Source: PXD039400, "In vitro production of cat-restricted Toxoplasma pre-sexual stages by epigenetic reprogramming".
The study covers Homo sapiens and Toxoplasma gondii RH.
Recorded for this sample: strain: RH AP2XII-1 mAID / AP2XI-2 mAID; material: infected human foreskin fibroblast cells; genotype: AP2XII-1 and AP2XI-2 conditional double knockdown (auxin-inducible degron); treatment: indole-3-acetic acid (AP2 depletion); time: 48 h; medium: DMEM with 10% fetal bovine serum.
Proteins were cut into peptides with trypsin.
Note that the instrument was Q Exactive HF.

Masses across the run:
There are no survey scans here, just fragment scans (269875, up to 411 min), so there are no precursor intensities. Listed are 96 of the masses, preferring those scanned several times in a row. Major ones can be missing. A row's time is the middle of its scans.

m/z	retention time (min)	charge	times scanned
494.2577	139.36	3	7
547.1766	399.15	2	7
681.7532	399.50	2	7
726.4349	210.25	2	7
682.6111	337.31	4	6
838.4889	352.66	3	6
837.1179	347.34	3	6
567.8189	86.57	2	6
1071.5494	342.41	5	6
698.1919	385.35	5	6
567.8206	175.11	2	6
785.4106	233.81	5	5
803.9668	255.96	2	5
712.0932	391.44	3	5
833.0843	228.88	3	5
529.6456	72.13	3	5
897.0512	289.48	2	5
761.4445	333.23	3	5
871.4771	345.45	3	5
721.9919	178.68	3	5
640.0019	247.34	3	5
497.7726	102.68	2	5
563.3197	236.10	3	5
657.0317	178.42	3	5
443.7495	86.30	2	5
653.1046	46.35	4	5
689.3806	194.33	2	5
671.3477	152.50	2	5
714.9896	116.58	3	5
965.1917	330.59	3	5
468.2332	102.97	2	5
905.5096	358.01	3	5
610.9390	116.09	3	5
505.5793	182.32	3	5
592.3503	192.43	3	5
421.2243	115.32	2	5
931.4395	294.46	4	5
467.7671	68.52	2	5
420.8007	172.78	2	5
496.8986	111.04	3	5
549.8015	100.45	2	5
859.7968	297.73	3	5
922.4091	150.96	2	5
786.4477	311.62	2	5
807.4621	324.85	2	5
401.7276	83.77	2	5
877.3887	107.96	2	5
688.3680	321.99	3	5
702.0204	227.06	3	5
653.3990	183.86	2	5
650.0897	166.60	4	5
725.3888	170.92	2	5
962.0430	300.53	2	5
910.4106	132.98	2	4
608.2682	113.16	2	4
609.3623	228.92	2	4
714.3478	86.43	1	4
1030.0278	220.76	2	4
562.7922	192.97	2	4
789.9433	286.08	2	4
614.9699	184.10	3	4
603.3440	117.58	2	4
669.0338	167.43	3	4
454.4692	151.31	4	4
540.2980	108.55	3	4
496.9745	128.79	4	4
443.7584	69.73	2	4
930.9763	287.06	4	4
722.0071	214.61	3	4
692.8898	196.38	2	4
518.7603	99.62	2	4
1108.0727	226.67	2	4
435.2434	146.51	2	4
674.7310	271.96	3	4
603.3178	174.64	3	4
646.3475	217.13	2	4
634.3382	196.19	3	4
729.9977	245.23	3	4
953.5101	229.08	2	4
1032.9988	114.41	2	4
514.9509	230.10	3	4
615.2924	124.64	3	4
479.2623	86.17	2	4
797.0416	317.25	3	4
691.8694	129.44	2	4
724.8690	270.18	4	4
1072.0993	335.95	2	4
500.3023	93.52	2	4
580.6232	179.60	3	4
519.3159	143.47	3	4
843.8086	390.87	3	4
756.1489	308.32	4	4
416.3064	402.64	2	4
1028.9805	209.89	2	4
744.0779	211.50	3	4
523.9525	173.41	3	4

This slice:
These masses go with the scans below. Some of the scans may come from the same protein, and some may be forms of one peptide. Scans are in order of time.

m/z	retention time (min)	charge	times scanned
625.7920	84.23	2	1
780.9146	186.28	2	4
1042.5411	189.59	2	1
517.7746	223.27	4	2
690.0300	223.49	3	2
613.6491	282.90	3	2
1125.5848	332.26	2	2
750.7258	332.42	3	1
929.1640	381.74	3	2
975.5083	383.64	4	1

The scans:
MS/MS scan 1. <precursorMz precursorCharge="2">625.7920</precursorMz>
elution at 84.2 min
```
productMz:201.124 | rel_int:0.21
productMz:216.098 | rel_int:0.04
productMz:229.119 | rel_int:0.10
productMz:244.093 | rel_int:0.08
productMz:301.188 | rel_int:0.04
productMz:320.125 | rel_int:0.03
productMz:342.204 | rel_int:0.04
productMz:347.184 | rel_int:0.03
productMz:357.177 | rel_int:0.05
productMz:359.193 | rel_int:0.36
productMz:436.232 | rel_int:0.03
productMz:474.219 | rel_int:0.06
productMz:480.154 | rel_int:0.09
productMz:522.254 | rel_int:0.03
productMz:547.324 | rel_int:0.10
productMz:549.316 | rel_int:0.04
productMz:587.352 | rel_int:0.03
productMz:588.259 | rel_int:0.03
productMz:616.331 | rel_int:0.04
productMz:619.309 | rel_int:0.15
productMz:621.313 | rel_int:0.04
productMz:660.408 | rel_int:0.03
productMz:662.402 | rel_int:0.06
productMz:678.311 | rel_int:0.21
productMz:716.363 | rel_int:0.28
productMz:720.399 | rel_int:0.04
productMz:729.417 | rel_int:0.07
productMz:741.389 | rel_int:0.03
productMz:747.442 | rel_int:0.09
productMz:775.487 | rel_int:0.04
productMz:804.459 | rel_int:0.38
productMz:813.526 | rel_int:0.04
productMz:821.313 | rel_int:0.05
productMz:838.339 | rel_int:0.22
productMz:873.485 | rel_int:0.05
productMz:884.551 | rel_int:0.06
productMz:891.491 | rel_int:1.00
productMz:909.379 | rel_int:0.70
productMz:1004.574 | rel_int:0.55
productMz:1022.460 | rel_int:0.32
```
Fragment matches: y3+ +PDK (359.193); y4+ +D (474.219); y6+ +GF (678.311); y7+ +C(cam) (838.339); y8+ +A (909.379); y9+ +I (1022.460); b2+ +DI (229.119); b3+ +I (342.204); y7-NH3+ (821.313); a2+ (201.124); internal GFD (320.125); internal C(cam)GFD (480.154)
Peptide: DIIAC(cam)GFDPDK
Probability correct: 0.99
Protein: Tryptophan--tRNA ligase, cytoplasmic (TGVEG_288360, B9PU09, Toxoplasma gondii)
Likely co-fragmented peptide: NELSGSLTGLTR [z=2] - b2+ (244.093); b3+ (357.177); y5+ (547.324); b6+ (588.259); y6+ (660.408); y7+ (747.442); y8+ (804.459); y9+ (891.491); y10+ (1004.574)

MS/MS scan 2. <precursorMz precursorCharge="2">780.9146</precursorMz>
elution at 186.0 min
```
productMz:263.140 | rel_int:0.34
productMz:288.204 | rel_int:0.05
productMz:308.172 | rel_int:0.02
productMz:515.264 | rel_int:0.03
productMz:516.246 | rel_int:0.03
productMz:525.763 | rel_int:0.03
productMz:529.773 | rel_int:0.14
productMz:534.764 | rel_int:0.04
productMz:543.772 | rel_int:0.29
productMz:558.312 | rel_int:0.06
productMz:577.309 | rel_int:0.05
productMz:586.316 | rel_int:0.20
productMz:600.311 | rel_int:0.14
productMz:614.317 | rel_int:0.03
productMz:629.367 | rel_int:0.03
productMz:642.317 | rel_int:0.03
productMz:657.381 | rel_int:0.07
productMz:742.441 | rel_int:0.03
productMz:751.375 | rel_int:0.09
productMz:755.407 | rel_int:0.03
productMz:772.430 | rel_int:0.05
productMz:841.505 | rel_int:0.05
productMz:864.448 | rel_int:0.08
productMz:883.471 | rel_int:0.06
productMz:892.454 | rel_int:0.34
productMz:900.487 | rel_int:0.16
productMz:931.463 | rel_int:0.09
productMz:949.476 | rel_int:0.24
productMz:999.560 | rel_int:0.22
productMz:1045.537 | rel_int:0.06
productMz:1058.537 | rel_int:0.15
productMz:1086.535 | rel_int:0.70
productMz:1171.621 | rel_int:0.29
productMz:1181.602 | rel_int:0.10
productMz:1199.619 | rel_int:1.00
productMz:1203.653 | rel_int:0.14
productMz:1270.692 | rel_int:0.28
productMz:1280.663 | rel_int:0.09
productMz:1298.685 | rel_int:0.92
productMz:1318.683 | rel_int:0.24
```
Fragment matches: y2+ +PF (263.140); b7+ (642.317); b9+ +HI (892.454); b10+ +G (949.476); b11+ +H (1086.535); b11++ (543.772); b12+ +L (1199.619); b12++ (600.311); b13+ +V (1298.685); b10-H2O+ (931.463); b11-H2O++ (534.764); b12-H2O+ (1181.602); a7+ (614.317); a11+ (1058.537); a12+ (1171.621); a13+ (1270.692); internal HIG (308.172)
Peptide: GPSSEALHIGHLVPF
Probability correct: 0.80
Protein: Tryptophan--tRNA ligase, cytoplasmic (TGVEG_288360, B9PU09, Toxoplasma gondii), if the peptide is right

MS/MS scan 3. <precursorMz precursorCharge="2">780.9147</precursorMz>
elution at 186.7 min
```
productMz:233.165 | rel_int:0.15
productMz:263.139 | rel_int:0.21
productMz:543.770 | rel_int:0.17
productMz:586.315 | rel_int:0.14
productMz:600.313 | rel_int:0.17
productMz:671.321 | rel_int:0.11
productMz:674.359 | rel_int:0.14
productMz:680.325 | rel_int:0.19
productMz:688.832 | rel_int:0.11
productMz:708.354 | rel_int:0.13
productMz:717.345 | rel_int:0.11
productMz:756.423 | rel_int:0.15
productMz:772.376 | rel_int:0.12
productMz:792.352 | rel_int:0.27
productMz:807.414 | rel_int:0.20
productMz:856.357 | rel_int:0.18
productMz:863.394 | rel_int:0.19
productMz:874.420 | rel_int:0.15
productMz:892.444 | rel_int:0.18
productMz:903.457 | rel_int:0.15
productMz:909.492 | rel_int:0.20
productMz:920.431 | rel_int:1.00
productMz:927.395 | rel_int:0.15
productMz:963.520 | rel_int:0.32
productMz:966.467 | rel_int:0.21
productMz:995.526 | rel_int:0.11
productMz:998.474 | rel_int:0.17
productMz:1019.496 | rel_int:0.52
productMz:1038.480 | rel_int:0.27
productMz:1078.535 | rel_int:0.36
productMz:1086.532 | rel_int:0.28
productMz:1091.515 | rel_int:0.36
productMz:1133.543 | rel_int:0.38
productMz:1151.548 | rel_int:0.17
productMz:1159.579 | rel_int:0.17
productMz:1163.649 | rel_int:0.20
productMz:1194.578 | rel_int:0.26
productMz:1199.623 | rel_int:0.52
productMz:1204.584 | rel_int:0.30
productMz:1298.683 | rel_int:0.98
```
Fragment matches: y2+ +PF (263.139); b9+ (892.444); b11+ +GH (1086.532); b11++ (543.770); b12+ +L (1199.623); b12++ (600.313); b13+ +V (1298.683)
Peptide: GPSSEALHIGHLVPF
Probability correct: 0.35
Protein: Tryptophan--tRNA ligase, cytoplasmic (TGVEG_288360, B9PU09, Toxoplasma gondii), if the peptide is right

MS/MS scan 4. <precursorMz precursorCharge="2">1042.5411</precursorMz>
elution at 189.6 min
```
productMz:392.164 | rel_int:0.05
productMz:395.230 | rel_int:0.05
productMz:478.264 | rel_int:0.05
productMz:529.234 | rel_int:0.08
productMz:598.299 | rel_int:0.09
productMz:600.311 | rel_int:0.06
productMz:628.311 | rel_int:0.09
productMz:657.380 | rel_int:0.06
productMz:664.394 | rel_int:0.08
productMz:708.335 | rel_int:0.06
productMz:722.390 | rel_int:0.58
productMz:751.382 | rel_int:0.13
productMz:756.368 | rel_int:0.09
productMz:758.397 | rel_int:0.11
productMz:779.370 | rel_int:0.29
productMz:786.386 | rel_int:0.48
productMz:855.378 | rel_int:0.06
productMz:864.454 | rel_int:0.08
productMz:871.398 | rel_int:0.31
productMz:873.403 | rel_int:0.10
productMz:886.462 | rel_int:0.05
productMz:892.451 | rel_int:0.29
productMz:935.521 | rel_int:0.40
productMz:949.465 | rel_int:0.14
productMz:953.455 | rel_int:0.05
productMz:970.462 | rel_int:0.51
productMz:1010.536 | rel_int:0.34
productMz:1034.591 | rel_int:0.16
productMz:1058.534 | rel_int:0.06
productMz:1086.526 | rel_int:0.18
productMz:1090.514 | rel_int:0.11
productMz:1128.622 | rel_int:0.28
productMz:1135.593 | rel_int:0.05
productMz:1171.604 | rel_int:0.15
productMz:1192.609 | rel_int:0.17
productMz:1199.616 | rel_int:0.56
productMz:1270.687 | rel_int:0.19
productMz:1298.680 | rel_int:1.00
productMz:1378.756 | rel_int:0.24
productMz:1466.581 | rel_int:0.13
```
Fragment matches: y3+ +FTK (395.230); y6+ +PFM(ox) (786.386); y9+ +HLV (1135.593); y10+ +G (1192.609); b6+ (529.234); b8+ +LH (779.370); b9+ +I (892.451); b10+ +G (949.465); b11+ +H (1086.526); b12+ +L (1199.616); b12++ (600.311); b13+ +V (1298.680); y4-CH4SO+ (478.264); y6-CH4SO+ (722.390); y10-CH4SO+ (1128.622); y12-CH4SO+ (1378.756); a9+ (864.454); a11+ (1058.534); a13+ (1270.687); precursor-CH4SO++ (1010.536); internal PFM(ox) (392.164)
Peptide: GPSSEALHIGHLVPFM(ox)FTK
Probability correct: 0.90
Protein: Tryptophan--tRNA ligase, cytoplasmic (TGVEG_288360, B9PU09, Toxoplasma gondii)

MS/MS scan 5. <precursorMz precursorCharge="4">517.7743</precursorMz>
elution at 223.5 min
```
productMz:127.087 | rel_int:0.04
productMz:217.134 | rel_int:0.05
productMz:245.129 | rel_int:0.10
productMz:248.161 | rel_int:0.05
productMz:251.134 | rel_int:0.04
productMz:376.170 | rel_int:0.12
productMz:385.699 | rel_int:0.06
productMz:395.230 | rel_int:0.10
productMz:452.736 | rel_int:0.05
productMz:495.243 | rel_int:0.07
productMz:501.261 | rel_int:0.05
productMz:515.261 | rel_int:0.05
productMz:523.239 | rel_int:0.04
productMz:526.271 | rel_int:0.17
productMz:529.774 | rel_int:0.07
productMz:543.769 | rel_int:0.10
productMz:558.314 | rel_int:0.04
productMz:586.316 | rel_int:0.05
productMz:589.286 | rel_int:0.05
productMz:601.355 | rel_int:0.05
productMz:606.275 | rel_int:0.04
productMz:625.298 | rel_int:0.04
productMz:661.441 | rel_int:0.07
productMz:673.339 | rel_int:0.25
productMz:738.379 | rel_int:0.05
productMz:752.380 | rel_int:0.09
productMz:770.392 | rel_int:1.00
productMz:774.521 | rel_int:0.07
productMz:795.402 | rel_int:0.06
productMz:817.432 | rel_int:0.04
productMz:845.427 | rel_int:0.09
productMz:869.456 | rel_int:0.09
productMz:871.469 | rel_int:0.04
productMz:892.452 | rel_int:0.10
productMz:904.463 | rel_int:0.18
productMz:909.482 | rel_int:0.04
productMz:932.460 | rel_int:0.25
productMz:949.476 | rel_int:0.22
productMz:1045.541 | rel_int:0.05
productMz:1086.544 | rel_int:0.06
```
Against scan 4, this peptide measures about 16.00 Da lighter. Recurring here: scan 4's b9+, b10+, b11+ and y3+. Moved by the same mass: that scan's y6+ to 770.392.
Fragment matches: y2+ +TK (248.161); y3+ +F (395.230); y4+ +M (526.271); y5+ +F (673.339); y6+ +P (770.392); y6++ (385.699); y7+ +V (869.456); b9+ (892.452); b10+ +G (949.476); b11+ +H (1086.544); b11++ (543.769); y6-H2O+ (752.380); a2+ (127.087); internal PF-CO (217.134); internal PF (245.129); internal PFM (376.170); internal PFMF (523.239)
Peptide: GPSSEALHIGHLVPFMFTK
Probability correct: 0.99
Protein: Tryptophan--tRNA ligase, cytoplasmic (TGVEG_288360, B9PU09, Toxoplasma gondii)

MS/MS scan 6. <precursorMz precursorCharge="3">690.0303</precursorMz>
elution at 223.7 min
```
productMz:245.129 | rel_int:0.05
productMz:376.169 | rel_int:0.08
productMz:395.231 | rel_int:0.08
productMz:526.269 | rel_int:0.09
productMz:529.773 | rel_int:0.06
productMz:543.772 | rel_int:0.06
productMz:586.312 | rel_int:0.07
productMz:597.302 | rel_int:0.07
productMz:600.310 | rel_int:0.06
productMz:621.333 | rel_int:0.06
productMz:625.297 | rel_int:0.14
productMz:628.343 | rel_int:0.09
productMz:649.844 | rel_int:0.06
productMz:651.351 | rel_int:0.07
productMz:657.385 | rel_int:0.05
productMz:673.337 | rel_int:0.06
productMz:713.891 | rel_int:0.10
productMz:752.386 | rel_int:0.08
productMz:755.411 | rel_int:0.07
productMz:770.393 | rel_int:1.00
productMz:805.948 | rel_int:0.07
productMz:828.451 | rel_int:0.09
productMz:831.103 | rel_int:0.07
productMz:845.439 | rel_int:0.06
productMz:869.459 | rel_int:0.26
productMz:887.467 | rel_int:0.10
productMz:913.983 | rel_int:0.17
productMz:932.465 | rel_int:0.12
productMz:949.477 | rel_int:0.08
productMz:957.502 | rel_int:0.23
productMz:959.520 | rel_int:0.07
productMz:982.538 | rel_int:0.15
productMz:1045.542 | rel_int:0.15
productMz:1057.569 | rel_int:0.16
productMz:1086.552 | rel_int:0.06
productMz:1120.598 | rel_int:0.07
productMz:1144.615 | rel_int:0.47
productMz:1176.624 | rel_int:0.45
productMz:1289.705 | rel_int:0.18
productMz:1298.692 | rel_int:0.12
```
The same neutral mass as scan 5, in a different charge state and at about the same time. Shared peaks include scan 5's b10+, b11++, y3+, y4+, y5+, y6+ and y7+.
Fragment matches: y3+ +FTK (395.231); y4+ +M (526.269); y5+ +F (673.337); y6+ +P (770.393); y7+ +V (869.459); y8+ +L (982.538); y10+ +GH (1176.624); y11+ +I (1289.705); y12++ +H (713.891); y14++ +AL (805.948); y16++ +SE (913.983); y17++ +S (957.502); b10+ (949.477); b11++ +H (543.772); b12++ +L (600.310); b13+ +V (1298.692); b13++ (649.844); y6-H2O+ (752.386); internal PF (245.129); internal PFM (376.169)
Peptide: GPSSEALHIGHLVPFMFTK
Probability correct: 0.99
Protein: Tryptophan--tRNA ligase, cytoplasmic (TGVEG_288360, B9PU09, Toxoplasma gondii)

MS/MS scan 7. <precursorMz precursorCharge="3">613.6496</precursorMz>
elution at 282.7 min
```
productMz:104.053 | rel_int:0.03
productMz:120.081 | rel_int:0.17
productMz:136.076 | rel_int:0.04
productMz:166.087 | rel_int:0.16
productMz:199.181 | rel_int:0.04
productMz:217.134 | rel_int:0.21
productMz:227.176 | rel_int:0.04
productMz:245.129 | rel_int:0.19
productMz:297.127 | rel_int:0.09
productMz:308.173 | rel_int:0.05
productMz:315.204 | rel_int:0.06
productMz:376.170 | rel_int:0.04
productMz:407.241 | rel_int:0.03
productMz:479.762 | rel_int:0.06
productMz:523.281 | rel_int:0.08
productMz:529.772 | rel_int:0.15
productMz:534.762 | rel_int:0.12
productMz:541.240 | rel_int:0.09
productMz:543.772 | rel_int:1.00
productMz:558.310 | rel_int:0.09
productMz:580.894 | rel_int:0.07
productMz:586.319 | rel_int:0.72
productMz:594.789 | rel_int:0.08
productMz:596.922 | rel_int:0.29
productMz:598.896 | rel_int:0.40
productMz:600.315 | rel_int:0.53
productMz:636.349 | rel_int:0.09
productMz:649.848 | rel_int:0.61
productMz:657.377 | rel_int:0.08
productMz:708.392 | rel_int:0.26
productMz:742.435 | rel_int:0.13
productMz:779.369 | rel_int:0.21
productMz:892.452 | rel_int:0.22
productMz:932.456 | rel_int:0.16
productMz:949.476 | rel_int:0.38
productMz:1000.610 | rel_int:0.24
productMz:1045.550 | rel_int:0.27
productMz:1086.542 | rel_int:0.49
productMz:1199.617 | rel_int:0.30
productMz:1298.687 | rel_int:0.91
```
Relative to scan 5, the neutral mass is about 229.14 Da lighter. Shared peaks include that scan's b9+, b10+, b11+ and b11++. Shifted by that mass: scan 5's y3+ to 166.087 (y1+ here), y4+ to 297.127 (y2+ here).
Fragment matches: y1+ +F (166.087); y2+ +M (297.127); b8+ (779.369); b9+ +I (892.452); b10+ +G (949.476); b11+ +H (1086.542); b11++ (543.772); b12+ +L (1199.617); b12++ (600.315); b13+ +V (1298.687); b13++ (649.848); b11-H2O++ (534.762); internal PF-CO (217.134); internal PF (245.129); internal HIG (308.173); internal PFM (376.170); internal GHLV (407.241); immonium M (104.053); immonium F (120.081)
Peptide: GPSSEALHIGHLVPFMF
Probability correct: 0.99
Protein: Tryptophan--tRNA ligase, cytoplasmic (TGVEG_288360, B9PU09, Toxoplasma gondii)

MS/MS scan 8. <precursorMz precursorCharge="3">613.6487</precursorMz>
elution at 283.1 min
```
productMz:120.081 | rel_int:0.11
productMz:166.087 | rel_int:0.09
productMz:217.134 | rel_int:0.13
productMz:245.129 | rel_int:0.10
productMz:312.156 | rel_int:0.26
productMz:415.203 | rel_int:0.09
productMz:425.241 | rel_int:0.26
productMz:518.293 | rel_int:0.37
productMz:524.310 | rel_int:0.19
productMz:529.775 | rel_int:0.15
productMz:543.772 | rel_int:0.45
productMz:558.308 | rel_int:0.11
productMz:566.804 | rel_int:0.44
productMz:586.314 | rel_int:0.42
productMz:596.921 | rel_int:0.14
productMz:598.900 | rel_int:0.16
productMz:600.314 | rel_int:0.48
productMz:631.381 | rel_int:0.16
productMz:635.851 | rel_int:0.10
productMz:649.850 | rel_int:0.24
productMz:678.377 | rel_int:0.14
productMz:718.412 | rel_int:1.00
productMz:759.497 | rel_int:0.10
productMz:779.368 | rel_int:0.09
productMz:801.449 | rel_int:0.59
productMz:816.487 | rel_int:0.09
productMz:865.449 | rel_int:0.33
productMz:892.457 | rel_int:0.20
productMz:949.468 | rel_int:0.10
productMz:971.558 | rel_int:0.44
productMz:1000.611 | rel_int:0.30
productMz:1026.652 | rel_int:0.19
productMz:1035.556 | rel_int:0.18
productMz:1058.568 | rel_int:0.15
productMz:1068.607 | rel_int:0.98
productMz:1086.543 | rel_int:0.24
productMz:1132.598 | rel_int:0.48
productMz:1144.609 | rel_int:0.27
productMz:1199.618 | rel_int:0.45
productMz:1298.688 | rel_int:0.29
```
Same precursor as scan 7 and at about the same time. Recurring here: that scan's b10+, b11+, b11++, b12+, b12++, b13+, b13++ and y1+.
Fragment matches: y1+ +F (166.087); b8+ (779.368); b9+ +I (892.457); b10+ +G (949.468); b11+ +H (1086.543); b11++ (543.772); b12+ +L (1199.618); b12++ (600.314); b13+ +V (1298.688); b13++ (649.850); immonium F (120.081)
Peptide: GPSSEALHIGHLVPFMF
Probability correct: 0.90
Protein: Tryptophan--tRNA ligase, cytoplasmic (TGVEG_288360, B9PU09, Toxoplasma gondii)

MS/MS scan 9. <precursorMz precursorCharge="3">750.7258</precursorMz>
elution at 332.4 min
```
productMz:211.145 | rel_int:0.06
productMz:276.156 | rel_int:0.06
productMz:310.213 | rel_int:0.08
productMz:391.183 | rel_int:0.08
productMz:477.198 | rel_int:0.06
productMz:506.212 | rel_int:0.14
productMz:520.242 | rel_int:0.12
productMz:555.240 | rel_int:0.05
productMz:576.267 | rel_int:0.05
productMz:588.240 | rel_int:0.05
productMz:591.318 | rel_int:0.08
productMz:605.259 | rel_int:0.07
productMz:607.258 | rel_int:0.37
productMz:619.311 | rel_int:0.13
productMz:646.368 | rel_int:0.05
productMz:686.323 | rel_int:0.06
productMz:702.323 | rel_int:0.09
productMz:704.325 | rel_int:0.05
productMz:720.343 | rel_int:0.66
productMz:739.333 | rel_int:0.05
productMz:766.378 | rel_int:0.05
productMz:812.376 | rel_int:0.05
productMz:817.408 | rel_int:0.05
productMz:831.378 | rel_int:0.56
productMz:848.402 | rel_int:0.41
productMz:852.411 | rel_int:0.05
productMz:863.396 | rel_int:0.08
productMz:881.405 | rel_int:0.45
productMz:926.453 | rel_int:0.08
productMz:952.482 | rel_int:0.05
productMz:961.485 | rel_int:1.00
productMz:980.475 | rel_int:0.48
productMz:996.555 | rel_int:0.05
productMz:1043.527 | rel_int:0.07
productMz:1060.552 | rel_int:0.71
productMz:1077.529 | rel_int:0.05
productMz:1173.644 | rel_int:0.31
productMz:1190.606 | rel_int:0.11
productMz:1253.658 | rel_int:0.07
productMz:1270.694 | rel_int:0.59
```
Fragment matches: y2+ +EK (276.156); y3+ +D (391.183); y4+ +D (506.212); y5+ +T (607.258); y6+ +L (720.343); y7+ +Q (848.402); y8+ +I (961.485); y9+ +V (1060.552); y10+ +L (1173.644); y11+ +P (1270.694); b4+ (520.242); b5+ +V (619.311); b6+ +F (766.378); b7+ +D (881.405); b8+ +V (980.475); b9+ +P (1077.529); b10+ +L (1190.606); y7-NH3+ (831.378); y9-NH3+ (1043.527); y11-NH3+ (1253.658); b7-H2O+ (863.396); a5+ (591.318); a8+ (952.482); internal PL (211.145); internal VPL (310.213); internal DVFD (477.198)
Peptide: YLQDVFDVPLVIQLTDDEK
Probability correct: 0.99
Protein: Tryptophan--tRNA ligase, cytoplasmic (TGVEG_288360, B9PU09, Toxoplasma gondii)

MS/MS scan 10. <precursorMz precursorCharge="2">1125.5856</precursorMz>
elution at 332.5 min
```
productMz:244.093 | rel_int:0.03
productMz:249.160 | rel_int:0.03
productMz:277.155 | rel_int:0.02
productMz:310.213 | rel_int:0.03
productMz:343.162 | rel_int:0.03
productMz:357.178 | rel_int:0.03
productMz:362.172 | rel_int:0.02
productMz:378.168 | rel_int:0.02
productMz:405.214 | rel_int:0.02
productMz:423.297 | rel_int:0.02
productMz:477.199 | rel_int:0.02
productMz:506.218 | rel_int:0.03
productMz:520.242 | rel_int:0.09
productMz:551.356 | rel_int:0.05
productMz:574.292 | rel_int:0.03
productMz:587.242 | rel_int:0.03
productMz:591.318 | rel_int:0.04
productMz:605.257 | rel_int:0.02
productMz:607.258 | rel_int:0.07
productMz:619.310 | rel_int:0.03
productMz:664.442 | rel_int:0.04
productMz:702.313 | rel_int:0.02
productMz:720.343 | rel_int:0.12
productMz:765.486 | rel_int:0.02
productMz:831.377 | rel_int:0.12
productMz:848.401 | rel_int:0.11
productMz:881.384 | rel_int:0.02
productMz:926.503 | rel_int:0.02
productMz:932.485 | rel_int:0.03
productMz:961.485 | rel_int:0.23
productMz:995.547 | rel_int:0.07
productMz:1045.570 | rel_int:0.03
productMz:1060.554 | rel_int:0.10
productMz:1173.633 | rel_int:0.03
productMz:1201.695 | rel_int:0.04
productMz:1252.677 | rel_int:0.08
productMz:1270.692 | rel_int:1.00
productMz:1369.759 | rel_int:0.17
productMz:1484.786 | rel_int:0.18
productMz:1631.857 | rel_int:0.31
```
The same neutral mass as scan 9, in a different charge state and at about the same time. Shared peaks include that scan's b5+, y5+, y6+, y7+, y8+, y9+, y10+ and y11+.
Fragment matches: y5+ (607.258); y6+ +L (720.343); y7+ +Q (848.401); y8+ +I (961.485); y9+ +V (1060.554); y10+ +L (1173.633); y11+ +P (1270.692); y12+ +V (1369.759); y13+ +D (1484.786); y14+ +F (1631.857); b2+ +YL (277.155); b3+ +Q (405.214); b4+ +D (520.242); b5+ +V (619.310); y7-NH3+ (831.377); y11-H2O+ (1252.677); a2+ (249.160); a5+ (591.318); internal QD (244.093); internal VPL (310.213); internal QDV (343.162); internal LQD (357.178); internal DVF (362.172); internal PLVI (423.297); internal DVFD (477.199); internal PLVIQ (551.356); internal PLVIQL (664.442)
Peptide: YLQDVFDVPLVIQLTDDEK
Probability correct: 0.99
Protein: Tryptophan--tRNA ligase, cytoplasmic (TGVEG_288360, B9PU09, Toxoplasma gondii)

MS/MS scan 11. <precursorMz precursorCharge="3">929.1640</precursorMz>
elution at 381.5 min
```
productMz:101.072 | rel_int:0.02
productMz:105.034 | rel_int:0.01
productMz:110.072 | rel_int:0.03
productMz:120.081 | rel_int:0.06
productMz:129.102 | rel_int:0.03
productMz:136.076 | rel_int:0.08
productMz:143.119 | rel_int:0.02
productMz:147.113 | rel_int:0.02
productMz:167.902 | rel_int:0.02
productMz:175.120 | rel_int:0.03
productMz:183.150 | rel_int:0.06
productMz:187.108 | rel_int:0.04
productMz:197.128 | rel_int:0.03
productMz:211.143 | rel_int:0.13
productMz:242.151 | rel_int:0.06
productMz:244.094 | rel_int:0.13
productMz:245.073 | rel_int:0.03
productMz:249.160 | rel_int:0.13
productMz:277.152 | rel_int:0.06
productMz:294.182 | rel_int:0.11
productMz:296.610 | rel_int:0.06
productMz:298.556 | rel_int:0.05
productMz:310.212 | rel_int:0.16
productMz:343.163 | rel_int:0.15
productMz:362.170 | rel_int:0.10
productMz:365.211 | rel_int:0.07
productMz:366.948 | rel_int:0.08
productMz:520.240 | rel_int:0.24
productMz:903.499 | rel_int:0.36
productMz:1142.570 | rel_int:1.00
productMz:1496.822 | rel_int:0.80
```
Relative to scan 10, this peptide measures about 535.31 Da heavier. Shared peaks include that scan's b2+ and b4+. Shifted by that mass: scan 10's y5+ to 1142.570 (y9+ here), y8+ to 1496.822 (y12+ here).
Fragment matches: y1+ +K (147.113); y2+ +F (294.182); y9+ (1142.570); y12+ +IQL (1496.822); y15++ +PLV (903.499); b2+ +YL (277.152); b4+ +QD (520.240); y1-H2O+ (129.102); a2+ (249.160); internal PL-CO (183.150); internal VP (197.128); internal PL (211.143); internal LQ (242.151); internal QD (244.094); internal VPL (310.212); internal QDV (343.163); internal DVF (362.170); immonium Q (101.072); immonium F (120.081); immonium Y (136.076)
Peptide: YLQDVFDVPLVIQLTDDEKFLFK
Probability correct: 0.90
Protein: Tryptophan--tRNA ligase, cytoplasmic (TGVEG_288360, B9PU09, Toxoplasma gondii)

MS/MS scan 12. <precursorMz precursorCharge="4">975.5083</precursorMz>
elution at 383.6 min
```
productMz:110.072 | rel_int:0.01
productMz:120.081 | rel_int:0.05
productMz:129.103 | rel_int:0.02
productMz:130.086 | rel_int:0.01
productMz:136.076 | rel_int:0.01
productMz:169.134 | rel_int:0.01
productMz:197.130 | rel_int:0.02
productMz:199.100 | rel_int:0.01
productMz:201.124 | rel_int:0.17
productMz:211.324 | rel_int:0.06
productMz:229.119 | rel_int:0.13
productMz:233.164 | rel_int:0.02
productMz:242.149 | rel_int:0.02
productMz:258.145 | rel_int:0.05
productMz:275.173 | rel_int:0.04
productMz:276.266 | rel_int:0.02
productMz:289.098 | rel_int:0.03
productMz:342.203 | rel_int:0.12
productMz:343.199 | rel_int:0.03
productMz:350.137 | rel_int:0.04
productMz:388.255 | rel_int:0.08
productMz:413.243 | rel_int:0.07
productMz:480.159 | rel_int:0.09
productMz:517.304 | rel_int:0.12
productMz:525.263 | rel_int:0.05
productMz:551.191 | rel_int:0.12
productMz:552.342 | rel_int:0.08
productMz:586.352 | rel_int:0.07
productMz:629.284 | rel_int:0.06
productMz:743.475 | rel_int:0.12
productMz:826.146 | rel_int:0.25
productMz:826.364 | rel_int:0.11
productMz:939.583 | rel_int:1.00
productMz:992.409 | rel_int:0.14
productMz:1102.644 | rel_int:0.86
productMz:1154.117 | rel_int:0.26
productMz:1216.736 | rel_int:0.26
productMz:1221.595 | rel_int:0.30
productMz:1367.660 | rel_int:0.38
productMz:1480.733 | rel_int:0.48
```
Fragment matches: y2+ +QK (275.173); y3+ +I (388.255); y4+ +E (517.304); y6+ +IL (743.475); y8+ +PV (939.583); y9+ +Y (1102.644); b2+ +DI (229.119); b3+ +I (342.203); b4+ +A (413.243); b25++ (1480.733); y1-H2O+ (129.103); y1-NH3+ (130.086); y2-NH3+ (258.145); a2+ (201.124); internal PV-CO (169.134); internal PV (197.130); internal IQ (242.149); internal AC(cam)G (289.098); internal FSD (350.137); internal C(cam)GFD (480.159); internal PVILE (552.342); immonium H (110.072); immonium F (120.081); immonium Y (136.076)
Peptide: DIIAC(cam)GFDPDKTFIFSDLSYIQHLYPVILEIQK
Probability correct: 0.90
Protein: Tryptophan--tRNA ligase, cytoplasmic (TGVEG_288360, B9PU09, Toxoplasma gondii)

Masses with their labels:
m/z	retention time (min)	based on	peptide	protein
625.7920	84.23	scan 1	DIIAC(cam)GFDPDK	Tryptophan--tRNA ligase, cytoplasmic (B9PU09)
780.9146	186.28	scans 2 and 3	GPSSEALHIGHLVPF (uncertain)	Tryptophan--tRNA ligase, cytoplasmic (B9PU09), if the peptide is right
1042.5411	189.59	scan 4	GPSSEALHIGHLVPFM(ox)FTK	Tryptophan--tRNA ligase, cytoplasmic (B9PU09)
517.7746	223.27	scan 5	GPSSEALHIGHLVPFMFTK	Tryptophan--tRNA ligase, cytoplasmic (B9PU09)
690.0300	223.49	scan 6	GPSSEALHIGHLVPFMFTK	Tryptophan--tRNA ligase, cytoplasmic (B9PU09)
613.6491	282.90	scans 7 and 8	GPSSEALHIGHLVPFMF	Tryptophan--tRNA ligase, cytoplasmic (B9PU09)
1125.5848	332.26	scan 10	YLQDVFDVPLVIQLTDDEK	Tryptophan--tRNA ligase, cytoplasmic (B9PU09)
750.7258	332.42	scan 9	YLQDVFDVPLVIQLTDDEK	Tryptophan--tRNA ligase, cytoplasmic (B9PU09)
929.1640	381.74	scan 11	YLQDVFDVPLVIQLTDDEKFLFK	Tryptophan--tRNA ligase, cytoplasmic (B9PU09)
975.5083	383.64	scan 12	DIIAC(cam)GFDPDKTFIFSDLSYIQHLYPVILEIQK	Tryptophan--tRNA ligase, cytoplasmic (B9PU09)

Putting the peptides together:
- Scans 1, 4, 5, 6, 7, 8, 9, 10, 11 and 12: 6 peptides of Tryptophan--tRNA ligase, cytoplasmic (TGVEG_288360, B9PU09, Toxoplasma gondii). These scans cover residues 381-422 and 440-472 of its 689 residues. Scans 2 and 3 may belong here too.